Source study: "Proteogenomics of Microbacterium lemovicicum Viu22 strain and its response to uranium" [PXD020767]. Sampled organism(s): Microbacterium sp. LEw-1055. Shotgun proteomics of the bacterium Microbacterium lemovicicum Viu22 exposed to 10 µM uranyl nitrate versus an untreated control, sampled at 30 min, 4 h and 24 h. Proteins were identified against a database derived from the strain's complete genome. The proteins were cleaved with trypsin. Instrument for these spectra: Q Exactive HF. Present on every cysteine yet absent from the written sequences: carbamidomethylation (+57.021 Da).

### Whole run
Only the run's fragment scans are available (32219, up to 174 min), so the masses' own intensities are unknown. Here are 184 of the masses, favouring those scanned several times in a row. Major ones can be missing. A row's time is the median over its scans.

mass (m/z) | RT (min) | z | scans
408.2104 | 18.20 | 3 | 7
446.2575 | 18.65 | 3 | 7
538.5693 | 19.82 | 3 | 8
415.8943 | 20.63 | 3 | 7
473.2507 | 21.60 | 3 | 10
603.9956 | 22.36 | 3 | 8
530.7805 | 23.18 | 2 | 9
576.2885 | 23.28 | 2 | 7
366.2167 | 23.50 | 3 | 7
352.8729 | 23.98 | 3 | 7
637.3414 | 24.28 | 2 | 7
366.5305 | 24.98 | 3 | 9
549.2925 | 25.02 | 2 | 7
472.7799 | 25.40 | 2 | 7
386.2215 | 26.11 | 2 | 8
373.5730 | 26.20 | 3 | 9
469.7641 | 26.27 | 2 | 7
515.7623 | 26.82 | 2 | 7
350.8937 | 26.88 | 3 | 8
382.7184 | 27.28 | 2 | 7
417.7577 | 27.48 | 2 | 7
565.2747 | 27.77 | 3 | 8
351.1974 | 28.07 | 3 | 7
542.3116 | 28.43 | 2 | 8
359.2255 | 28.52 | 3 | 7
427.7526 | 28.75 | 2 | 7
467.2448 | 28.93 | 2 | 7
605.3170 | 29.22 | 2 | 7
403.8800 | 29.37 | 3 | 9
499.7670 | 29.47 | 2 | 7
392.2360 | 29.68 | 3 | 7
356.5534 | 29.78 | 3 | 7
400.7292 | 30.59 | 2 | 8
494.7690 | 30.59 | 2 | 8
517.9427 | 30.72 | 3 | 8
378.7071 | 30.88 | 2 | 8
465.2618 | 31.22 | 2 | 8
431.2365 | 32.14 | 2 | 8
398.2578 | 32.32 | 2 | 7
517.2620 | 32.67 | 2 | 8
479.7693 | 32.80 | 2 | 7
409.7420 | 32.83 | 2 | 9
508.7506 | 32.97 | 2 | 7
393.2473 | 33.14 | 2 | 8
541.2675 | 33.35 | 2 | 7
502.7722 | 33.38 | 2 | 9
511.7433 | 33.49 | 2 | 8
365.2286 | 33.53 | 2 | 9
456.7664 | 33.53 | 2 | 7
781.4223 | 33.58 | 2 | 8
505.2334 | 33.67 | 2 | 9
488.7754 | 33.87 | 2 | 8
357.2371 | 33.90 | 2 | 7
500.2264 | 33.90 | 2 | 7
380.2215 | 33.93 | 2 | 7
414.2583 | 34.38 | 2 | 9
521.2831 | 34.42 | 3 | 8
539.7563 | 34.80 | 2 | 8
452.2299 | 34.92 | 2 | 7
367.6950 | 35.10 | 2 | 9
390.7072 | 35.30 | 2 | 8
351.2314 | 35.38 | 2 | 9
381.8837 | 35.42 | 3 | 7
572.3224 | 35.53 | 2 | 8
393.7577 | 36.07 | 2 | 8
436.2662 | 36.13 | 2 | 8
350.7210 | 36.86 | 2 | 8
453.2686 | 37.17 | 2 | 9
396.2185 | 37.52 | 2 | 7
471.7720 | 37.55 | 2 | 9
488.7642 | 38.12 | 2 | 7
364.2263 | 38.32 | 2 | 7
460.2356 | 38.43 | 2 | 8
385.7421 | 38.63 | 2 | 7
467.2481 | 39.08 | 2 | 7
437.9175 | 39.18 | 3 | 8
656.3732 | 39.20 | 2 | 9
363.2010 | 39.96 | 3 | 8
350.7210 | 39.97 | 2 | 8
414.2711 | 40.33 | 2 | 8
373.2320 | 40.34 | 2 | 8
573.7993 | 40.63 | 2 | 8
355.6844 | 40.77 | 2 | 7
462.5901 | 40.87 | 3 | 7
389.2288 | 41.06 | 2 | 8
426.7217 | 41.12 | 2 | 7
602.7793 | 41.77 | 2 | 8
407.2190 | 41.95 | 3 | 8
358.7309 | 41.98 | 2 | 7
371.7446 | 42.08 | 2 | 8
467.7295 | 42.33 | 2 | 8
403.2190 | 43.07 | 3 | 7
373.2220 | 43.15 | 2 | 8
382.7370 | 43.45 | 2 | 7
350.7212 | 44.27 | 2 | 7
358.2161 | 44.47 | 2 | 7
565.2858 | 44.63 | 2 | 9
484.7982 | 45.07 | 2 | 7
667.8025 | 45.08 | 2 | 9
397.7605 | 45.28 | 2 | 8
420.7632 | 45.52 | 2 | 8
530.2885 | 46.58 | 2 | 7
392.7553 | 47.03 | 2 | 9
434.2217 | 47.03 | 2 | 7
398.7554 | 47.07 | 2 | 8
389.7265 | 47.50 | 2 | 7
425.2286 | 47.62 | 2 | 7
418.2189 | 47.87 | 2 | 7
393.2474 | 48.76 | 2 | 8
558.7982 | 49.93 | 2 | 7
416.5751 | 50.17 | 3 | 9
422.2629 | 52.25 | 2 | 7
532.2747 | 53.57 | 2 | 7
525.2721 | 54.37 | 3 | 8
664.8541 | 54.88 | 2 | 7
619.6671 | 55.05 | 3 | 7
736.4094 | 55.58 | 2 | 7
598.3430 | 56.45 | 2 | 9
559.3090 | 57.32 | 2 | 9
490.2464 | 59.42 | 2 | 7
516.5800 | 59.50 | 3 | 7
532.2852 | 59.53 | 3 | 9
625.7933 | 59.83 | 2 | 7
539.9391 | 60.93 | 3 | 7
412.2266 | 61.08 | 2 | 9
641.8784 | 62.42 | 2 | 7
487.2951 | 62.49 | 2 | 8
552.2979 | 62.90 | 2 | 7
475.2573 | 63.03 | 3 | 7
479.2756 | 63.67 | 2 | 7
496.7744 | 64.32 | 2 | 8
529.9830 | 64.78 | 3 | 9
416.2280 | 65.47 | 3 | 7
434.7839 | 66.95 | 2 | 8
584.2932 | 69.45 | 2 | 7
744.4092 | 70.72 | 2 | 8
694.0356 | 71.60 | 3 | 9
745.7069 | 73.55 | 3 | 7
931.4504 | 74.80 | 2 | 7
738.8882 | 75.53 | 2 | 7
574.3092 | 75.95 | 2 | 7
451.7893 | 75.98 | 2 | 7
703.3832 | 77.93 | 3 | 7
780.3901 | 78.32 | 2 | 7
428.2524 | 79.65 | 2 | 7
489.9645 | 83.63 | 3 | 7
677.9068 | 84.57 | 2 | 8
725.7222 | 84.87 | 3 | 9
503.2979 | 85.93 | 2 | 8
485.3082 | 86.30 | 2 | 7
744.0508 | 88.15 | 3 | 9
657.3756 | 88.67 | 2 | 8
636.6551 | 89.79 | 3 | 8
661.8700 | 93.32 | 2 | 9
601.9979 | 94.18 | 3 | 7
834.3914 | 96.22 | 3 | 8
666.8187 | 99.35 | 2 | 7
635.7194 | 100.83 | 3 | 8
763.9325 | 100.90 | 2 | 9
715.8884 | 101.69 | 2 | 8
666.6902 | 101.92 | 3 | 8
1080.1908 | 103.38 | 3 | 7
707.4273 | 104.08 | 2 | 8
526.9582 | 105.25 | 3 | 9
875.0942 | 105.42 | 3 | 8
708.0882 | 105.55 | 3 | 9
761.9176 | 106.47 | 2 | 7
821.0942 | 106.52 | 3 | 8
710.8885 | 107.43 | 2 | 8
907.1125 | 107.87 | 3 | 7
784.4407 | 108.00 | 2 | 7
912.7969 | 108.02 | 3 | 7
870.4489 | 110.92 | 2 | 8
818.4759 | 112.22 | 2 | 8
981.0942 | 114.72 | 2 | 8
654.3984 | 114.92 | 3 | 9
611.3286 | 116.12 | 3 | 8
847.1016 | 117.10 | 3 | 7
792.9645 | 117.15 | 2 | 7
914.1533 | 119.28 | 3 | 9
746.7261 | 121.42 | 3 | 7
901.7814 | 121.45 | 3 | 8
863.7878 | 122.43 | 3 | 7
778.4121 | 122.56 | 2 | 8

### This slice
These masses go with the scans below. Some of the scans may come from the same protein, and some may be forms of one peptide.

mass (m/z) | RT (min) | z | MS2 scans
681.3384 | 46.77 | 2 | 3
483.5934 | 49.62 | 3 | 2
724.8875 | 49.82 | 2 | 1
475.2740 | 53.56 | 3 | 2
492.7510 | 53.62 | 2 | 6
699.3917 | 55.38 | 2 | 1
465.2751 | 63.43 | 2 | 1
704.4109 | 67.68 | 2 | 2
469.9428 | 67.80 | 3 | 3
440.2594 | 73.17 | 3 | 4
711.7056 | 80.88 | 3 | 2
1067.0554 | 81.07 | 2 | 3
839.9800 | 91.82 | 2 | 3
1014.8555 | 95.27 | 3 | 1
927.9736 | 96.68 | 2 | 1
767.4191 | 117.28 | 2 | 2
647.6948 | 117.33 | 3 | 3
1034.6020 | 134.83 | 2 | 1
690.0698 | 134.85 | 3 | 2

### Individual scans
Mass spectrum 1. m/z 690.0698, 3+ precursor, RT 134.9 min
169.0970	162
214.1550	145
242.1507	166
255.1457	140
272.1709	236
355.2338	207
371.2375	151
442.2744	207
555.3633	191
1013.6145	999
Assigned peaks:
* 169.10 = internal-PA
* 214.16 = a2
* 242.15 = b2
* 255.15 = y2-17
* 272.17 = y2
* 355.23 = b3
* 371.24 = y3
* 442.27 = y4
* 555.36 = y5
* 1013.61 = y9
Possible identities:
#1 QLLPALGSFQPTFLLAVPR, fairly confident

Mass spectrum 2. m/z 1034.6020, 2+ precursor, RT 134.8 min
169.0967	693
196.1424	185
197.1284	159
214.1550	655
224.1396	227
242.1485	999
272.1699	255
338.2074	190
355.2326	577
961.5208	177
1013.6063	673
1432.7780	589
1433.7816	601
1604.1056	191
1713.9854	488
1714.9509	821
Same neutral mass as scan 1, at another charge and at about the same time. Shared peaks include scan 1's b2, b3, y2 and y9.
Assigned peaks:
* 169.10 = internal-PA
* 197.13 = internal-VP
* 214.16 = a2
* 224.14 = b2-18
* 242.15 = b2
* 272.17 = y2
* 338.21 = b3-17
* 355.23 = b3
* 1013.61 = y9
* 1432.78 = y13
* 1433.78 = y13+i
Possible identities:
#1 QLLPALGSFQPTFLLAVPR, fairly confident

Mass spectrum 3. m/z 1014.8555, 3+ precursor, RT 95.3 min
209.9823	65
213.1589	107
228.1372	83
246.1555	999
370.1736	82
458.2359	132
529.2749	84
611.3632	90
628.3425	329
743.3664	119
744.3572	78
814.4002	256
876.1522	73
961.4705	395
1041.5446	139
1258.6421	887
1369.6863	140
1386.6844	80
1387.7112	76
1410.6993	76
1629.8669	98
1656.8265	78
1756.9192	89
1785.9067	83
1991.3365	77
Assigned peaks:
* 213.16 = b2
* 246.16 = y2
* 370.17 = internal-PTGN
* 458.24 = y4
* 529.27 = y5
* 611.36 = b7
* 628.34 = y6
* 743.37 = y7
* 814.40 = y8
* 961.47 = y9
* 1041.54 = b11
* 1258.64 = y12
* 1369.69 = y13-17
* 1386.68 = y13
* 1410.70 = b15
* 1656.83 = b17
* 1785.91 = y17-18
Possible identities:
#1 LVAGGGRPEGFPTGNFVQPTVFADVAPDAR, fairly confident

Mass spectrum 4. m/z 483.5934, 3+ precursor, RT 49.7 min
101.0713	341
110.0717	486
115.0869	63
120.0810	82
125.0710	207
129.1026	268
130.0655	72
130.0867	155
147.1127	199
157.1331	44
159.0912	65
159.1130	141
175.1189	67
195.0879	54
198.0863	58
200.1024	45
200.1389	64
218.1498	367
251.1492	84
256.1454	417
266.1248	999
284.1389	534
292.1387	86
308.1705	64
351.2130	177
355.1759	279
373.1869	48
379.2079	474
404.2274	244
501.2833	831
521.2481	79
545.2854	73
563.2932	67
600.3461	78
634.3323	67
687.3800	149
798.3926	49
Assigned peaks:
* 101.07 = a2
* 110.07 = imm(H)
* 129.10 = y1-18
* 130.09 = y1-17
* 147.11 = y1
* 159.09 = imm(W)
* 195.09 = internal-GH
* 200.10 = internal-AQ
* 200.14 = y2-18
* 218.15 = y2
* 251.15 = y4^2
* 256.15 = internal-PW-28
* 266.12 = b3
* 284.14 = internal-PW
* 308.17 = internal-GHI
* 351.21 = a4
* 355.18 = internal-PWA
* 373.19 = b8-17^2
* 379.21 = b4
* 404.23 = y3
* 501.28 = y4
* 545.29 = b6-18
* 563.29 = b6
* 600.35 = y5
* 634.33 = b7
* 687.38 = y6
Possible identities:
#1 AGHIPSAQSVPWAK, confident

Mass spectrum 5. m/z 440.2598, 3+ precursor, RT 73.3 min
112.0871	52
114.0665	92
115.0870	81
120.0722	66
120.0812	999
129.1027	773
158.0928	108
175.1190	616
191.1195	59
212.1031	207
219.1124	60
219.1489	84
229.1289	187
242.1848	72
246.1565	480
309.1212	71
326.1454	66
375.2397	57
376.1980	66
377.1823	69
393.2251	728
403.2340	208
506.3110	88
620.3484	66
Assigned peaks:
* 112.09 = imm(R-17)
* 120.08 = imm(F)
* 158.09 = y1-17
* 175.12 = y1
* 191.12 = internal-FA-28
* 212.10 = internal-PN
* 219.11 = internal-FA
* 229.13 = y2-17
* 242.18 = b2
* 246.16 = y2
* 326.15 = internal-PNN
* 375.24 = internal-KVF
* 376.20 = y3-17
* 393.23 = y3
* 506.31 = y4
* 620.35 = y5
Possible identities:
#1 IKVFPNNLFAR, confident

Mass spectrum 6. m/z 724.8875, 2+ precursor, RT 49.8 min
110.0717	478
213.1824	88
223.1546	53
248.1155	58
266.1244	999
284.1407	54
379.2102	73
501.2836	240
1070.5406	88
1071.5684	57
The same neutral mass as scan 4, at another charge and at about the same time. Recurring here: that scan's b3, b4 and y4.
Assigned peaks:
* 110.07 = imm(H)
* 248.12 = b3-18
* 266.12 = b3
* 284.14 = internal-PW
* 379.21 = b4
* 501.28 = y4
Possible identities:
#1 AGHIPSAQSVPWAK, tentative

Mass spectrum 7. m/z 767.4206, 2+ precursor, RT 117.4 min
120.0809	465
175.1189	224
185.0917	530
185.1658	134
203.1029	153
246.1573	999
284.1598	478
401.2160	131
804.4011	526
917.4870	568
Assigned peaks:
* 175.12 = y1
* 185.09 = b2-18
* 203.10 = b2
* 246.16 = y2
* 284.16 = b3-18
* 804.40 = y8
* 917.49 = y9
Possible identities:
#1 TTVTTLLGMALADAR, fairly confident

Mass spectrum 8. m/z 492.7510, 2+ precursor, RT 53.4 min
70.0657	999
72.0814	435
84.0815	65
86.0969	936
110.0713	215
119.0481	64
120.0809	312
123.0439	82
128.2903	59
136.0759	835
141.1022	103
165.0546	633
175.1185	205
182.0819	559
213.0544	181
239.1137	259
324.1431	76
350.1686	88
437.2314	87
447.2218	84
Assigned peaks:
* 70.07 = imm(P)
* 86.10 = imm(L/I)
* 110.07 = imm(H)
* 136.08 = imm(Y)
* 182.08 = y1
* 239.11 = internal-HT
* 324.14 = internal-WH
* 350.17 = y3
* 437.23 = b3
* 447.22 = y4
Possible identities:
#1 IWHTPPAY, fairly confident

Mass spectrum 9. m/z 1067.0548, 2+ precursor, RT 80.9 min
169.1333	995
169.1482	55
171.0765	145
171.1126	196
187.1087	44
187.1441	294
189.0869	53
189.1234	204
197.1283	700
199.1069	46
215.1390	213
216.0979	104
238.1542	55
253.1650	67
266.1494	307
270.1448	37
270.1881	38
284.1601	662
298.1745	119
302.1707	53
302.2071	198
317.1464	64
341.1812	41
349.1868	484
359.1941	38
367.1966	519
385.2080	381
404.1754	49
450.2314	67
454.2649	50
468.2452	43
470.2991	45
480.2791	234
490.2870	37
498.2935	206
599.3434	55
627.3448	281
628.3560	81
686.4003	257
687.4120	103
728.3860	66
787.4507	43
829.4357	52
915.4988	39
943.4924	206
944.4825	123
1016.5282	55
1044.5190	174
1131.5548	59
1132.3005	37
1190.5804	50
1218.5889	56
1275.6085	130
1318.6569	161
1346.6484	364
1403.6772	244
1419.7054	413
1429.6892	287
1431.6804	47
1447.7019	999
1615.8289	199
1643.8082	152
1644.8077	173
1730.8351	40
Assigned peaks:
* 171.11 = y2-18
* 189.12 = y2
* 216.10 = internal-SGA
* 253.17 = b2-17
* 266.15 = internal-PVS-18
* 270.14 = internal-ATP
* 270.19 = b2
* 284.16 = internal-PVS
* 298.17 = internal-TPV
* 302.17 = internal-STI
* 302.21 = y3
* 385.21 = internal-TPVS
* 404.18 = internal-TNTS
* 490.29 = y5
* 498.29 = b4
* 599.34 = a5
* 627.34 = b5
* 686.40 = y7
* 728.39 = b6
* 787.45 = y8
* 829.44 = b7
* 915.50 = y10
* 943.49 = b8
* 1016.53 = a9
* 1044.52 = b9
* 1131.55 = b10
* 1218.59 = b11
* 1275.61 = b12
* 1318.66 = a13
* 1346.65 = b13
* 1419.71 = a14
* 1429.69 = b14-18
* 1447.70 = b14
* 1643.81 = b16
* 1644.81 = b16+i
* 1730.84 = b17
Possible identities:
#1 LRDLETTNTSSGATPVSTIGL, confident

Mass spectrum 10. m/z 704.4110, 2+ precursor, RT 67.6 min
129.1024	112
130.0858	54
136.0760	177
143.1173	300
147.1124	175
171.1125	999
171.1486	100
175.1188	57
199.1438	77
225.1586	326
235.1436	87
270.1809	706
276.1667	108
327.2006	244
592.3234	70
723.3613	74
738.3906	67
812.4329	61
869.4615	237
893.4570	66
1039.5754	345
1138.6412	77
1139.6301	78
Assigned peaks:
* 129.10 = y1-18
* 130.09 = y1-17
* 143.12 = a2
* 147.11 = y1
* 171.11 = b2
* 171.15 = internal-VV-28
* 199.14 = internal-VV
* 270.18 = b3
* 327.20 = internal-AVVG
* 738.39 = y7-17
* 812.43 = y8
* 869.46 = y9
* 1039.58 = y11
* 1138.64 = y12
Possible identities:
#1 VAVVGLGGLGHMAVK, fairly confident

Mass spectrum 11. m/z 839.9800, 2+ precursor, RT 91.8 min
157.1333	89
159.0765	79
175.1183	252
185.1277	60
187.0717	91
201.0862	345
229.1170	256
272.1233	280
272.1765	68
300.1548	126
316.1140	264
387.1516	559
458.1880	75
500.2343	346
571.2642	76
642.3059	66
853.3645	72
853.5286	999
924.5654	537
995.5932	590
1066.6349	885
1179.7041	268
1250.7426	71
Assigned peaks:
* 157.13 = internal-AI-28
* 159.08 = internal-DA-28
* 175.12 = y1
* 185.13 = internal-AI
* 187.07 = internal-DA
* 201.09 = internal-AE
* 229.12 = b2
* 272.12 = internal-AEA
* 300.15 = b3
* 316.11 = internal-DAE
* 387.15 = internal-DAEA
* 500.23 = b5
* 853.53 = y8
* 924.57 = y9
* 995.59 = y10
* 1066.63 = y11
* 1179.70 = y12
* 1250.74 = y13
Possible identities:
#1 IDAEAIAAAPALQVVAR, confident

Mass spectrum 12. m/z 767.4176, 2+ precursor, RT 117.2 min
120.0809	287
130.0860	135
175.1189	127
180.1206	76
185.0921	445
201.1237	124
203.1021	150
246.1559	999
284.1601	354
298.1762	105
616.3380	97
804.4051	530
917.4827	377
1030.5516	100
Same precursor as scan 7 and at about the same time. Shared peaks include scan 7's b2, y1, y2, y8 and y9.
Assigned peaks:
* 175.12 = y1
* 185.09 = b2-18
* 201.12 = internal-TV
* 203.10 = b2
* 246.16 = y2
* 284.16 = b3-18
* 616.34 = y6
* 804.41 = y8
* 917.48 = y9
* 1030.55 = y10
Possible identities:
#1 TTVTTLLGMALADAR, confident

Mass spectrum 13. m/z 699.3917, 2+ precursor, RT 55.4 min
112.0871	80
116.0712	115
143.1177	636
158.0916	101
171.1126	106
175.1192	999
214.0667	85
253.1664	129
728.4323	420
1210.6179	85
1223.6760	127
Assigned peaks:
* 112.09 = imm(R-17)
* 143.12 = a2
* 158.09 = y1-17
* 171.11 = b2
* 175.12 = y1
* 728.43 = y6
* 1223.68 = b11
Possible identities:
#1 AVDDLRPITIER, fairly confident

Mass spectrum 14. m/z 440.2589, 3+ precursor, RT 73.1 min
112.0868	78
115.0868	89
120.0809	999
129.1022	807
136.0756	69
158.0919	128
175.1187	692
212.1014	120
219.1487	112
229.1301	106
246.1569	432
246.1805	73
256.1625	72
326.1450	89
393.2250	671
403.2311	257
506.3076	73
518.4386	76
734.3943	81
Same precursor as scan 5 and at about the same time. Shared peaks include scan 5's y1, y2, y3 and y4.
Assigned peaks:
* 112.09 = imm(R-17)
* 120.08 = imm(F)
* 158.09 = y1-17
* 175.12 = y1
* 212.10 = internal-PN
* 229.13 = y2-17
* 246.16 = y2
* 326.15 = internal-PNN
* 393.23 = y3
* 506.31 = y4
* 734.39 = y6
Possible identities:
#1 IKVFPNNLFAR, confident

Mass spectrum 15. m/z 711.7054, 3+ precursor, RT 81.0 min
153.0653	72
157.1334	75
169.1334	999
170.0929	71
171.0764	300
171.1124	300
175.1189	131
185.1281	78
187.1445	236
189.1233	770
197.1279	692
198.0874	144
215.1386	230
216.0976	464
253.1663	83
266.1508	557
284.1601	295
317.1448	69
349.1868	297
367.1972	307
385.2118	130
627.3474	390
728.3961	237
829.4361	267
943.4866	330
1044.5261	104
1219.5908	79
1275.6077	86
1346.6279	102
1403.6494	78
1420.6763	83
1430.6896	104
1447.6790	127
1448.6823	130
The same neutral mass as scan 9, at another charge and at about the same time. The peaks in common include scan 9's b6, b7, b8, b9, b12, b13, b14 and y2.
Assigned peaks:
* 171.11 = y2-18
* 189.12 = y2
* 198.09 = internal-SGA-18
* 216.10 = internal-SGA
* 253.17 = b2-17
* 266.15 = internal-PVS-18
* 284.16 = internal-PVS
* 317.14 = internal-TTN
* 385.21 = b3
* 627.35 = b5
* 728.40 = b6
* 829.44 = b7
* 943.49 = b8
* 1044.53 = b9
* 1275.61 = b12
* 1346.63 = b13
* 1430.69 = b14-17
* 1447.68 = b14
* 1448.68 = b14+i
Possible identities:
#1 LRDLETTNTSSGATPVSTIGL, confident

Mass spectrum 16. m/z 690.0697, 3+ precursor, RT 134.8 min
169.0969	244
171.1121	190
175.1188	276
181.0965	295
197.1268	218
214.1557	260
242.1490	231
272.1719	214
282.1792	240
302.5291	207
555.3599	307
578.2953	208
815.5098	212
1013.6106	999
Same precursor as scan 1 and at about the same time. Recurring here: scan 1's b2, y2, y5 and y9.
Assigned peaks:
* 169.10 = internal-PA
* 171.11 = internal-LG
* 175.12 = y1
* 197.13 = internal-VP
* 214.16 = a2
* 242.15 = b2
* 272.17 = y2
* 282.18 = internal-LPA
* 555.36 = y5
* 815.51 = y7
* 1013.61 = y9
Possible identities:
#1 QLLPALGSFQPTFLLAVPR, fairly confident

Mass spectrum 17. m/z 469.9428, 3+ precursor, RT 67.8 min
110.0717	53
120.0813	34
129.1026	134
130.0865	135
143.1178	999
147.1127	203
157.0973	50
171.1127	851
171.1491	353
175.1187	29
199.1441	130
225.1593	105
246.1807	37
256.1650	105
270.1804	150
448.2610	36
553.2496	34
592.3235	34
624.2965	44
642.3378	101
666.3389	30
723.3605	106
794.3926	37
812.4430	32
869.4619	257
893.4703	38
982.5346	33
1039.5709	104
The same neutral mass as scan 10, in a different charge state and at about the same time. The peaks in common include scan 10's b2, b3, y1, y8, y9 and y11.
Assigned peaks:
* 110.07 = imm(H)
* 129.10 = y1-18
* 130.09 = y1-17
* 143.12 = a2
* 147.11 = y1
* 157.10 = internal-VG
* 171.11 = b2
* 171.15 = internal-VV-28
* 199.14 = internal-VV
* 246.18 = y2
* 256.17 = internal-VVG
* 270.18 = b3
* 448.26 = y4
* 642.34 = y6
* 812.44 = y8
* 869.46 = y9
* 1039.57 = y11
Possible identities:
#1 VAVVGLGGLGHMAVK, confident

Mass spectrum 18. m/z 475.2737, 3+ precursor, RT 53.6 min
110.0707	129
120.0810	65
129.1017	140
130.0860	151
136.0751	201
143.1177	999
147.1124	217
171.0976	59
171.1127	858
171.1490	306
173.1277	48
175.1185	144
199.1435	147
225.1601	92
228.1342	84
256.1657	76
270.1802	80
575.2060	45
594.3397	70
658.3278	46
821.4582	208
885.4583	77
Compared with scan 10, this peptide measures about 15.99 Da heavier. The peaks in common include that scan's b2, b3 and y1. Shifted by that mass: scan 10's y9 to 885.46.
Assigned peaks:
* 110.07 = imm(H)
* 129.10 = y1-18
* 130.09 = y1-17
* 143.12 = a2
* 147.11 = y1
* 171.11 = b2
* 171.15 = internal-VV-28
* 199.14 = internal-VV
* 228.13 = internal-GLG
* 256.17 = internal-VVG
* 270.18 = b3
* 658.33 = y6
* 821.46 = y9-64
* 885.46 = y9
Possible identities:
#1 VAVVGLGGLGHM(ox)AVK, fairly confident

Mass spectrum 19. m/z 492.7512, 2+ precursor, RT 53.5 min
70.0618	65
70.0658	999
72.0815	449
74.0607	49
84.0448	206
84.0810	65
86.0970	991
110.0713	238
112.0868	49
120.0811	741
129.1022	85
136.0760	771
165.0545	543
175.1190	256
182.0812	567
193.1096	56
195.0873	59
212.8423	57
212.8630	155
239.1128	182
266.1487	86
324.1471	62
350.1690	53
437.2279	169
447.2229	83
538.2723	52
The same precursor as scan 8 and at about the same time. Shared peaks include scan 8's b3, y1, y3 and y4.
Assigned peaks:
* 70.07 = imm(P)
* 74.06 = imm(T)
* 86.10 = imm(L/I)
* 110.07 = imm(H)
* 136.08 = imm(Y)
* 182.08 = y1
* 239.11 = internal-HT
* 266.15 = internal-PPA
* 324.15 = internal-WH
* 350.17 = y3
* 437.23 = b3
* 447.22 = y4
* 538.27 = b4
Possible identities:
#1 IWHTPPAY, confident

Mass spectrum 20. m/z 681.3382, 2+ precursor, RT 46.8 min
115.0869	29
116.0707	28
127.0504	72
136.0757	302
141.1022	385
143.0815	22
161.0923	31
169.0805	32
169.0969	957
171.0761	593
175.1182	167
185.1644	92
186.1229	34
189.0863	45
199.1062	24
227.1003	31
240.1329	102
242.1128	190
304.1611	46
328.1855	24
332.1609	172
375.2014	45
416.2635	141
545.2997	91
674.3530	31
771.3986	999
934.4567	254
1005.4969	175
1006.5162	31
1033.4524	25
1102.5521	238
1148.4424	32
Assigned peaks:
* 136.08 = imm(Y)
* 141.10 = internal-AP-28
* 161.09 = a2
* 169.10 = internal-AP
* 171.08 = b2-18
* 175.12 = y1
* 189.09 = b2
* 199.11 = internal-PE-28
* 227.10 = internal-PE
* 240.13 = internal-APA
* 242.11 = b3-18
* 332.16 = internal-PAY
* 416.26 = y4
* 545.30 = y5
* 674.35 = y6
* 771.40 = y7
* 934.46 = y8
* 1005.50 = y9
* 1102.55 = y10
Possible identities:
#1 TSAPAYPEEGALR, confident

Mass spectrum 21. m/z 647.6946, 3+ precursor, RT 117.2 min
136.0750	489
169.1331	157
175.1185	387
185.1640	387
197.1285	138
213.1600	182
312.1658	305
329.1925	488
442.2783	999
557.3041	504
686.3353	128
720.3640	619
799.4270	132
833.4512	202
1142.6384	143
Assigned peaks:
* 136.08 = imm(Y)
* 169.13 = internal-PV-28
* 175.12 = y1
* 185.16 = a2
* 197.13 = internal-PV
* 213.16 = b2
* 312.17 = y3-17
* 329.19 = y3
* 442.28 = y4
* 557.30 = y5
* 686.34 = b7
* 720.36 = y6
* 799.43 = b8
* 833.45 = y7
Possible identities:
#1 LVADATDLPVILYDIPGR, confident

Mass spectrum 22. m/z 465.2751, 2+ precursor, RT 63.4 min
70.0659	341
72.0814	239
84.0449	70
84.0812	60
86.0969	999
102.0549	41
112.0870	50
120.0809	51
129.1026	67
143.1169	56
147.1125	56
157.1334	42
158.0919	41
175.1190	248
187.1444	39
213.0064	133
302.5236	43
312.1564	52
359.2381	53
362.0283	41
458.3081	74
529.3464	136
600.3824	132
Assigned peaks:
* 72.08 = imm(V)
* 84.04 = imm(E-18)
* 86.10 = imm(L/I)
* 102.05 = a1
* 112.09 = imm(R-17)
* 158.09 = y1-17
* 175.12 = y1
* 312.16 = b3-18
* 359.24 = y3
* 458.31 = y4
* 529.35 = y5
* 600.38 = y6
Possible identities:
#1 ESLAAVLAR, confident

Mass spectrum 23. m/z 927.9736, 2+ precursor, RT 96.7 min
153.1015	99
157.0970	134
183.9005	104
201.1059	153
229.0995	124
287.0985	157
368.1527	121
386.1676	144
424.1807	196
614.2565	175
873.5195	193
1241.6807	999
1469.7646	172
Assigned peaks:
* 157.10 = b2
* 201.11 = internal-PM-28
* 229.10 = internal-PM
* 287.10 = internal-GGGD
* 368.15 = b5-18
* 386.17 = b5
* 614.26 = b7
* 873.52 = y9
* 1241.68 = y13
* 1469.76 = y15
Possible identities:
#1 VGGGDPMPAAEALAAASLTR, tentative

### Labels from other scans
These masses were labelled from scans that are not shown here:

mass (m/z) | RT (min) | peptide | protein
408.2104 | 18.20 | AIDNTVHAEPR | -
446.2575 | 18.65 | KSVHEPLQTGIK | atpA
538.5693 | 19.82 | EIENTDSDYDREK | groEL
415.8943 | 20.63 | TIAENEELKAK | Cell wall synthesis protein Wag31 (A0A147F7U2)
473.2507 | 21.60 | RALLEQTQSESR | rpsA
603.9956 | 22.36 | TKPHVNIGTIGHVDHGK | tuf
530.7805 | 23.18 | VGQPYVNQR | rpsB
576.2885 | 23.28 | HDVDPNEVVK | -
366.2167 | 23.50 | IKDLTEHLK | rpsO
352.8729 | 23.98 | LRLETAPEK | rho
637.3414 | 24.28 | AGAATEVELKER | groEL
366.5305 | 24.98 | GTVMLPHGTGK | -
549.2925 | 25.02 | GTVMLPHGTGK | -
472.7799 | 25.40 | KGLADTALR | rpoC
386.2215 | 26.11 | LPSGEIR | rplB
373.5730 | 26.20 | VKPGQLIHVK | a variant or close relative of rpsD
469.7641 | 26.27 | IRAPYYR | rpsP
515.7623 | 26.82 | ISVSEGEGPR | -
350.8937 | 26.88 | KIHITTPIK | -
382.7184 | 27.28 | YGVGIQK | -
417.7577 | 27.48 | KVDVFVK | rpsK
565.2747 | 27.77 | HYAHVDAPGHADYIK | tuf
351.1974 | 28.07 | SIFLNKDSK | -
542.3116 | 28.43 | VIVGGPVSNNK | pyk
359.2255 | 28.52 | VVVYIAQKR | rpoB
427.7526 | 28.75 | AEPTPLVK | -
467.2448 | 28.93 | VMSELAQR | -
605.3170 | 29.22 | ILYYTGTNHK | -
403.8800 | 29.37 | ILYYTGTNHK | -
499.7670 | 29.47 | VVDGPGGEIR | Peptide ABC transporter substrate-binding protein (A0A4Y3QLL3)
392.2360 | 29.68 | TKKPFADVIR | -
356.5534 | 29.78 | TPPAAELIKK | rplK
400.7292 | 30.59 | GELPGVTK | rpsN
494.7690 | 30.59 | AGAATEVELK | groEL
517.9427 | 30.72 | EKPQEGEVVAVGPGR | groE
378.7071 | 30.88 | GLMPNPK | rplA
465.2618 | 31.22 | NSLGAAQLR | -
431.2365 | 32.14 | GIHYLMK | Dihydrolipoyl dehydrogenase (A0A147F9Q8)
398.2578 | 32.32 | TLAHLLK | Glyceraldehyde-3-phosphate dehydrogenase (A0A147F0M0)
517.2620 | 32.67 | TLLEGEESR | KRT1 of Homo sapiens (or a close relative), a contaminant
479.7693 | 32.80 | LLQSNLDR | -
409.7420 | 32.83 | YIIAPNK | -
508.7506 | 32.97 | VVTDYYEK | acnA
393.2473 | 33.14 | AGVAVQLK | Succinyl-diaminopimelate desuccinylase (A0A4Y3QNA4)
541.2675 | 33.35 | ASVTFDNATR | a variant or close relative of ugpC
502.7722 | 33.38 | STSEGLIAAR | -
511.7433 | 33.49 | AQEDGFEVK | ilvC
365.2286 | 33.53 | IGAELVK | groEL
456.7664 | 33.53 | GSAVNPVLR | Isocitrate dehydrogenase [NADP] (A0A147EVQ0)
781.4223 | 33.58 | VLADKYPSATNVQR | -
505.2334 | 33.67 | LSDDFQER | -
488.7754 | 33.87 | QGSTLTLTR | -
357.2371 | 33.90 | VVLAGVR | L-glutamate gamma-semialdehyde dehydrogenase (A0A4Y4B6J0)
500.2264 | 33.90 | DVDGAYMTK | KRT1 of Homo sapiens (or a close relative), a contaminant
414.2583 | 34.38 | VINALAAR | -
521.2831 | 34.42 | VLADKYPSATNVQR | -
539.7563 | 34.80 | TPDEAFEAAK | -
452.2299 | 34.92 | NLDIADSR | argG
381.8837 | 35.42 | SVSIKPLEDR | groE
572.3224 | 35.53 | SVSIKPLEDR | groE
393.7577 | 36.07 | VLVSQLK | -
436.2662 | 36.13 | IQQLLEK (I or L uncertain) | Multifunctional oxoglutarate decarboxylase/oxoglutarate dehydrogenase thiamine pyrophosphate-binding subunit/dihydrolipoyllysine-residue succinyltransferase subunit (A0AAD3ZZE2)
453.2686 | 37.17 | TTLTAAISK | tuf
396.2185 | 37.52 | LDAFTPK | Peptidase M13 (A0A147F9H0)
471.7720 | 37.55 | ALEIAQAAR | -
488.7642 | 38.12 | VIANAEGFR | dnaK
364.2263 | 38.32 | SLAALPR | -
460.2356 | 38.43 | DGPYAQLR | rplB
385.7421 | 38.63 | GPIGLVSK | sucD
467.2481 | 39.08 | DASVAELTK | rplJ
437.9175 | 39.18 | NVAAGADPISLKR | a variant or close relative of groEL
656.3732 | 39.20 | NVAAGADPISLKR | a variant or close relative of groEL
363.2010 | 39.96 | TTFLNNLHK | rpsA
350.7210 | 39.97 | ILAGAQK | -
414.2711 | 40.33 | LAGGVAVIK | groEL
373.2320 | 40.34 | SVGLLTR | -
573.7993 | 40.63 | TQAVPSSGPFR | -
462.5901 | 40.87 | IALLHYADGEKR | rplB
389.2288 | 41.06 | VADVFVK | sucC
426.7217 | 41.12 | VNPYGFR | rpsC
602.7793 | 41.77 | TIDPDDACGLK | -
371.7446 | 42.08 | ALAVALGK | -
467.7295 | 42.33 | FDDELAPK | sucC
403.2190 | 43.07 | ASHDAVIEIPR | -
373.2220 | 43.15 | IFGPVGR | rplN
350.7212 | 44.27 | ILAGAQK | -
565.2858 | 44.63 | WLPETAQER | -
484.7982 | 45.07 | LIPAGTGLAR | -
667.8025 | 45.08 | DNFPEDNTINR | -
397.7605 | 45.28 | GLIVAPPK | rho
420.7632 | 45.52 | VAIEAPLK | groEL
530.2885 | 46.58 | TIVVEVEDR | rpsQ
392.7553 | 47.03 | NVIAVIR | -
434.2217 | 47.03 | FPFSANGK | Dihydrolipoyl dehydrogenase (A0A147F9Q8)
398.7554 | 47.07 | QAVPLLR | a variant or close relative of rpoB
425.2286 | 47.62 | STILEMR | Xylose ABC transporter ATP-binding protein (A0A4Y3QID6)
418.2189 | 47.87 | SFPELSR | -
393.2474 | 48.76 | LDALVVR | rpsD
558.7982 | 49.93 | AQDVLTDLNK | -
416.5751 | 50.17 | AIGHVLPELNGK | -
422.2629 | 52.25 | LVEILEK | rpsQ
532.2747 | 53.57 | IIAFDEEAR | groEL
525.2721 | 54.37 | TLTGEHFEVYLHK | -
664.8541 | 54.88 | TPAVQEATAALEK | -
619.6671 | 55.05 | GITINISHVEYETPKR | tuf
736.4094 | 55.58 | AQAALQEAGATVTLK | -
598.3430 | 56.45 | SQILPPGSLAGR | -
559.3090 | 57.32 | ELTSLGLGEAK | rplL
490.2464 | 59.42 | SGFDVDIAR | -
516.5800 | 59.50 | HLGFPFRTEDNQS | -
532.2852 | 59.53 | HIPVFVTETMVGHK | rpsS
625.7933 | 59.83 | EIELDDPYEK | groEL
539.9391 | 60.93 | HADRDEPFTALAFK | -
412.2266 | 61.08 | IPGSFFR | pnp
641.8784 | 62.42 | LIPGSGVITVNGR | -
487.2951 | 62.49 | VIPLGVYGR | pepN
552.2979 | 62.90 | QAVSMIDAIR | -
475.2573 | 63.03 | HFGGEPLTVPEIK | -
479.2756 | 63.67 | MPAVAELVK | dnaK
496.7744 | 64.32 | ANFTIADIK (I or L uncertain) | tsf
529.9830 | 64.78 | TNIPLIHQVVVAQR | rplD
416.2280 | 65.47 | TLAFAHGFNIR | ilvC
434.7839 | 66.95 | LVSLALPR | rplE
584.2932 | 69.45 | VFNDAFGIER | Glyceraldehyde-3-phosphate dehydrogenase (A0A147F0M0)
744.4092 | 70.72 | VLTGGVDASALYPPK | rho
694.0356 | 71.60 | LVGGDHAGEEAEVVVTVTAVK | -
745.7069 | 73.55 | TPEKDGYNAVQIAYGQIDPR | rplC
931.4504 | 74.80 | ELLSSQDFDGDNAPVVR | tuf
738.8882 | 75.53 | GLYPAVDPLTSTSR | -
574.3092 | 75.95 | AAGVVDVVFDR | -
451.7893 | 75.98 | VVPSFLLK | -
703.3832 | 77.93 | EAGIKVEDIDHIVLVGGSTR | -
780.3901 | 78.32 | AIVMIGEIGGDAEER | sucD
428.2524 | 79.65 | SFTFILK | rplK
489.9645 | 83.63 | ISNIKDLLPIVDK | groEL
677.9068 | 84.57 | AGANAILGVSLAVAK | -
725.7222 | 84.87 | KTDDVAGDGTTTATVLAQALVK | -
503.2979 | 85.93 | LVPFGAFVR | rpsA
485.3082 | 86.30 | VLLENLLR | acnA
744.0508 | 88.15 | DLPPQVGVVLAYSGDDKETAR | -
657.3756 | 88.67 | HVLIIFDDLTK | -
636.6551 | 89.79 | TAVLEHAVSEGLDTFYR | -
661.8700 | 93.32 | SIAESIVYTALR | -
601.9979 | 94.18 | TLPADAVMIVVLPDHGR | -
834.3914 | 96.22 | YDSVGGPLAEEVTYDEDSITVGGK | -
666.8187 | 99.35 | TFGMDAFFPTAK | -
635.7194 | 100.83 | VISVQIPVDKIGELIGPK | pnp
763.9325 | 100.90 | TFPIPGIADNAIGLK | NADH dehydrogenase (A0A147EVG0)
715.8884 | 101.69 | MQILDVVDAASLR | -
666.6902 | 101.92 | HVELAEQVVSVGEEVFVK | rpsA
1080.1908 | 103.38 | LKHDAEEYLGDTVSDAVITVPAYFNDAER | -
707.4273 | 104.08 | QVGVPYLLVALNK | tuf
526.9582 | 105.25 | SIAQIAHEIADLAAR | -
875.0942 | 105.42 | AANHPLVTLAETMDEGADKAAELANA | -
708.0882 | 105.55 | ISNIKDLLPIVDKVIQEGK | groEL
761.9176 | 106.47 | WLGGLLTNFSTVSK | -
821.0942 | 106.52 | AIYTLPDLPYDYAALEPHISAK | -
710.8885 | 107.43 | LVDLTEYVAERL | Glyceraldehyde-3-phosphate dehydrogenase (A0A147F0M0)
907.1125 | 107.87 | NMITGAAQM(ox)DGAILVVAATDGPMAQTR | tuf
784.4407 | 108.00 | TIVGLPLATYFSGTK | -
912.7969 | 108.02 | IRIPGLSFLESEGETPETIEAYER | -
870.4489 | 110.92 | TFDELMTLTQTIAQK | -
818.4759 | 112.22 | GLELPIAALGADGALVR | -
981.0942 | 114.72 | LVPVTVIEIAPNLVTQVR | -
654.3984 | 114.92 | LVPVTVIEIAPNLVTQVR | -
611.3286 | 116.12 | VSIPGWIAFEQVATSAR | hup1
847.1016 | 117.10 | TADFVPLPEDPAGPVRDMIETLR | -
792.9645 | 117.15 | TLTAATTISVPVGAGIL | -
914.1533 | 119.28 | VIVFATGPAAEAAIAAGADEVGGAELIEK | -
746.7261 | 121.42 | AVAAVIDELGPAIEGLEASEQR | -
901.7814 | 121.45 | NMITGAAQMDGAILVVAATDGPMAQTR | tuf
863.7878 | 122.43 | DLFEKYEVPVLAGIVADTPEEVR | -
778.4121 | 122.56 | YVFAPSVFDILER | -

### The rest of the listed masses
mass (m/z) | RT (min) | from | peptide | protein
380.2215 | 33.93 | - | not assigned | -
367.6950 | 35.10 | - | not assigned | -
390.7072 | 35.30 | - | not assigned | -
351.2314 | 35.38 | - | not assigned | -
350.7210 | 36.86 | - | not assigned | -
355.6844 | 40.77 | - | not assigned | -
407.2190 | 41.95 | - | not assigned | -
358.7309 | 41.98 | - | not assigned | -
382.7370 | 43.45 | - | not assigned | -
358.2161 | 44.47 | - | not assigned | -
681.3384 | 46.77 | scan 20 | TSAPAYPEEGALR | Sulfurtransferase (A0A147F583)
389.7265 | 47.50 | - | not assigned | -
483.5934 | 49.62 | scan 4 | AGHIPSAQSVPWAK | Sulfurtransferase (A0A147F583)
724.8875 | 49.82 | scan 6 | AGHIPSAQSVPWAK (uncertain) | Sulfurtransferase (A0A147F583), if the peptide is right
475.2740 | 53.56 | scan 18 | VAVVGLGGLGHM(ox)AVK | alcohol dehydrogenase (NADP(+)) (A0A4Y3QQ24)
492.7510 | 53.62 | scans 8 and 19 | IWHTPPAY | -
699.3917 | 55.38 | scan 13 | AVDDLRPITIER | -
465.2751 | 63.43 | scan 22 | ESLAAVLAR | -
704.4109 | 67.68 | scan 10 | VAVVGLGGLGHMAVK | alcohol dehydrogenase (NADP(+)) (A0A4Y3QQ24)
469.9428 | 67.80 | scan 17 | VAVVGLGGLGHMAVK | alcohol dehydrogenase (NADP(+)) (A0A4Y3QQ24)
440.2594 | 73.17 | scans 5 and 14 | IKVFPNNLFAR | LemA family protein (A0A2T7W7T3)
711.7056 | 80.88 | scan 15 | LRDLETTNTSSGATPVSTIGL | -
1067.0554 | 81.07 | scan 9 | LRDLETTNTSSGATPVSTIGL | -
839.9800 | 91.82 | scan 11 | IDAEAIAAAPALQVVAR | -
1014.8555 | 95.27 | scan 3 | LVAGGGRPEGFPTGNFVQPTVFADVAPDAR | -
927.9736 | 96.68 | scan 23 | VGGGDPMPAAEALAAASLTR (uncertain) | -
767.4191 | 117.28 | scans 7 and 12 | TTVTTLLGMALADAR | -
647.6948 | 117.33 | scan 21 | LVADATDLPVILYDIPGR | dapA
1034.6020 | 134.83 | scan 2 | QLLPALGSFQPTFLLAVPR | -
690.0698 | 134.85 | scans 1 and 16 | QLLPALGSFQPTFLLAVPR | -

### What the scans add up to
- Scans 4 and 20: 2 peptides of Sulfurtransferase (RSA3_13020, A0A147F583, Microbacterium testaceum). These scans cover residues 188-214 of its 300 residues. Scan 6 may belong here too.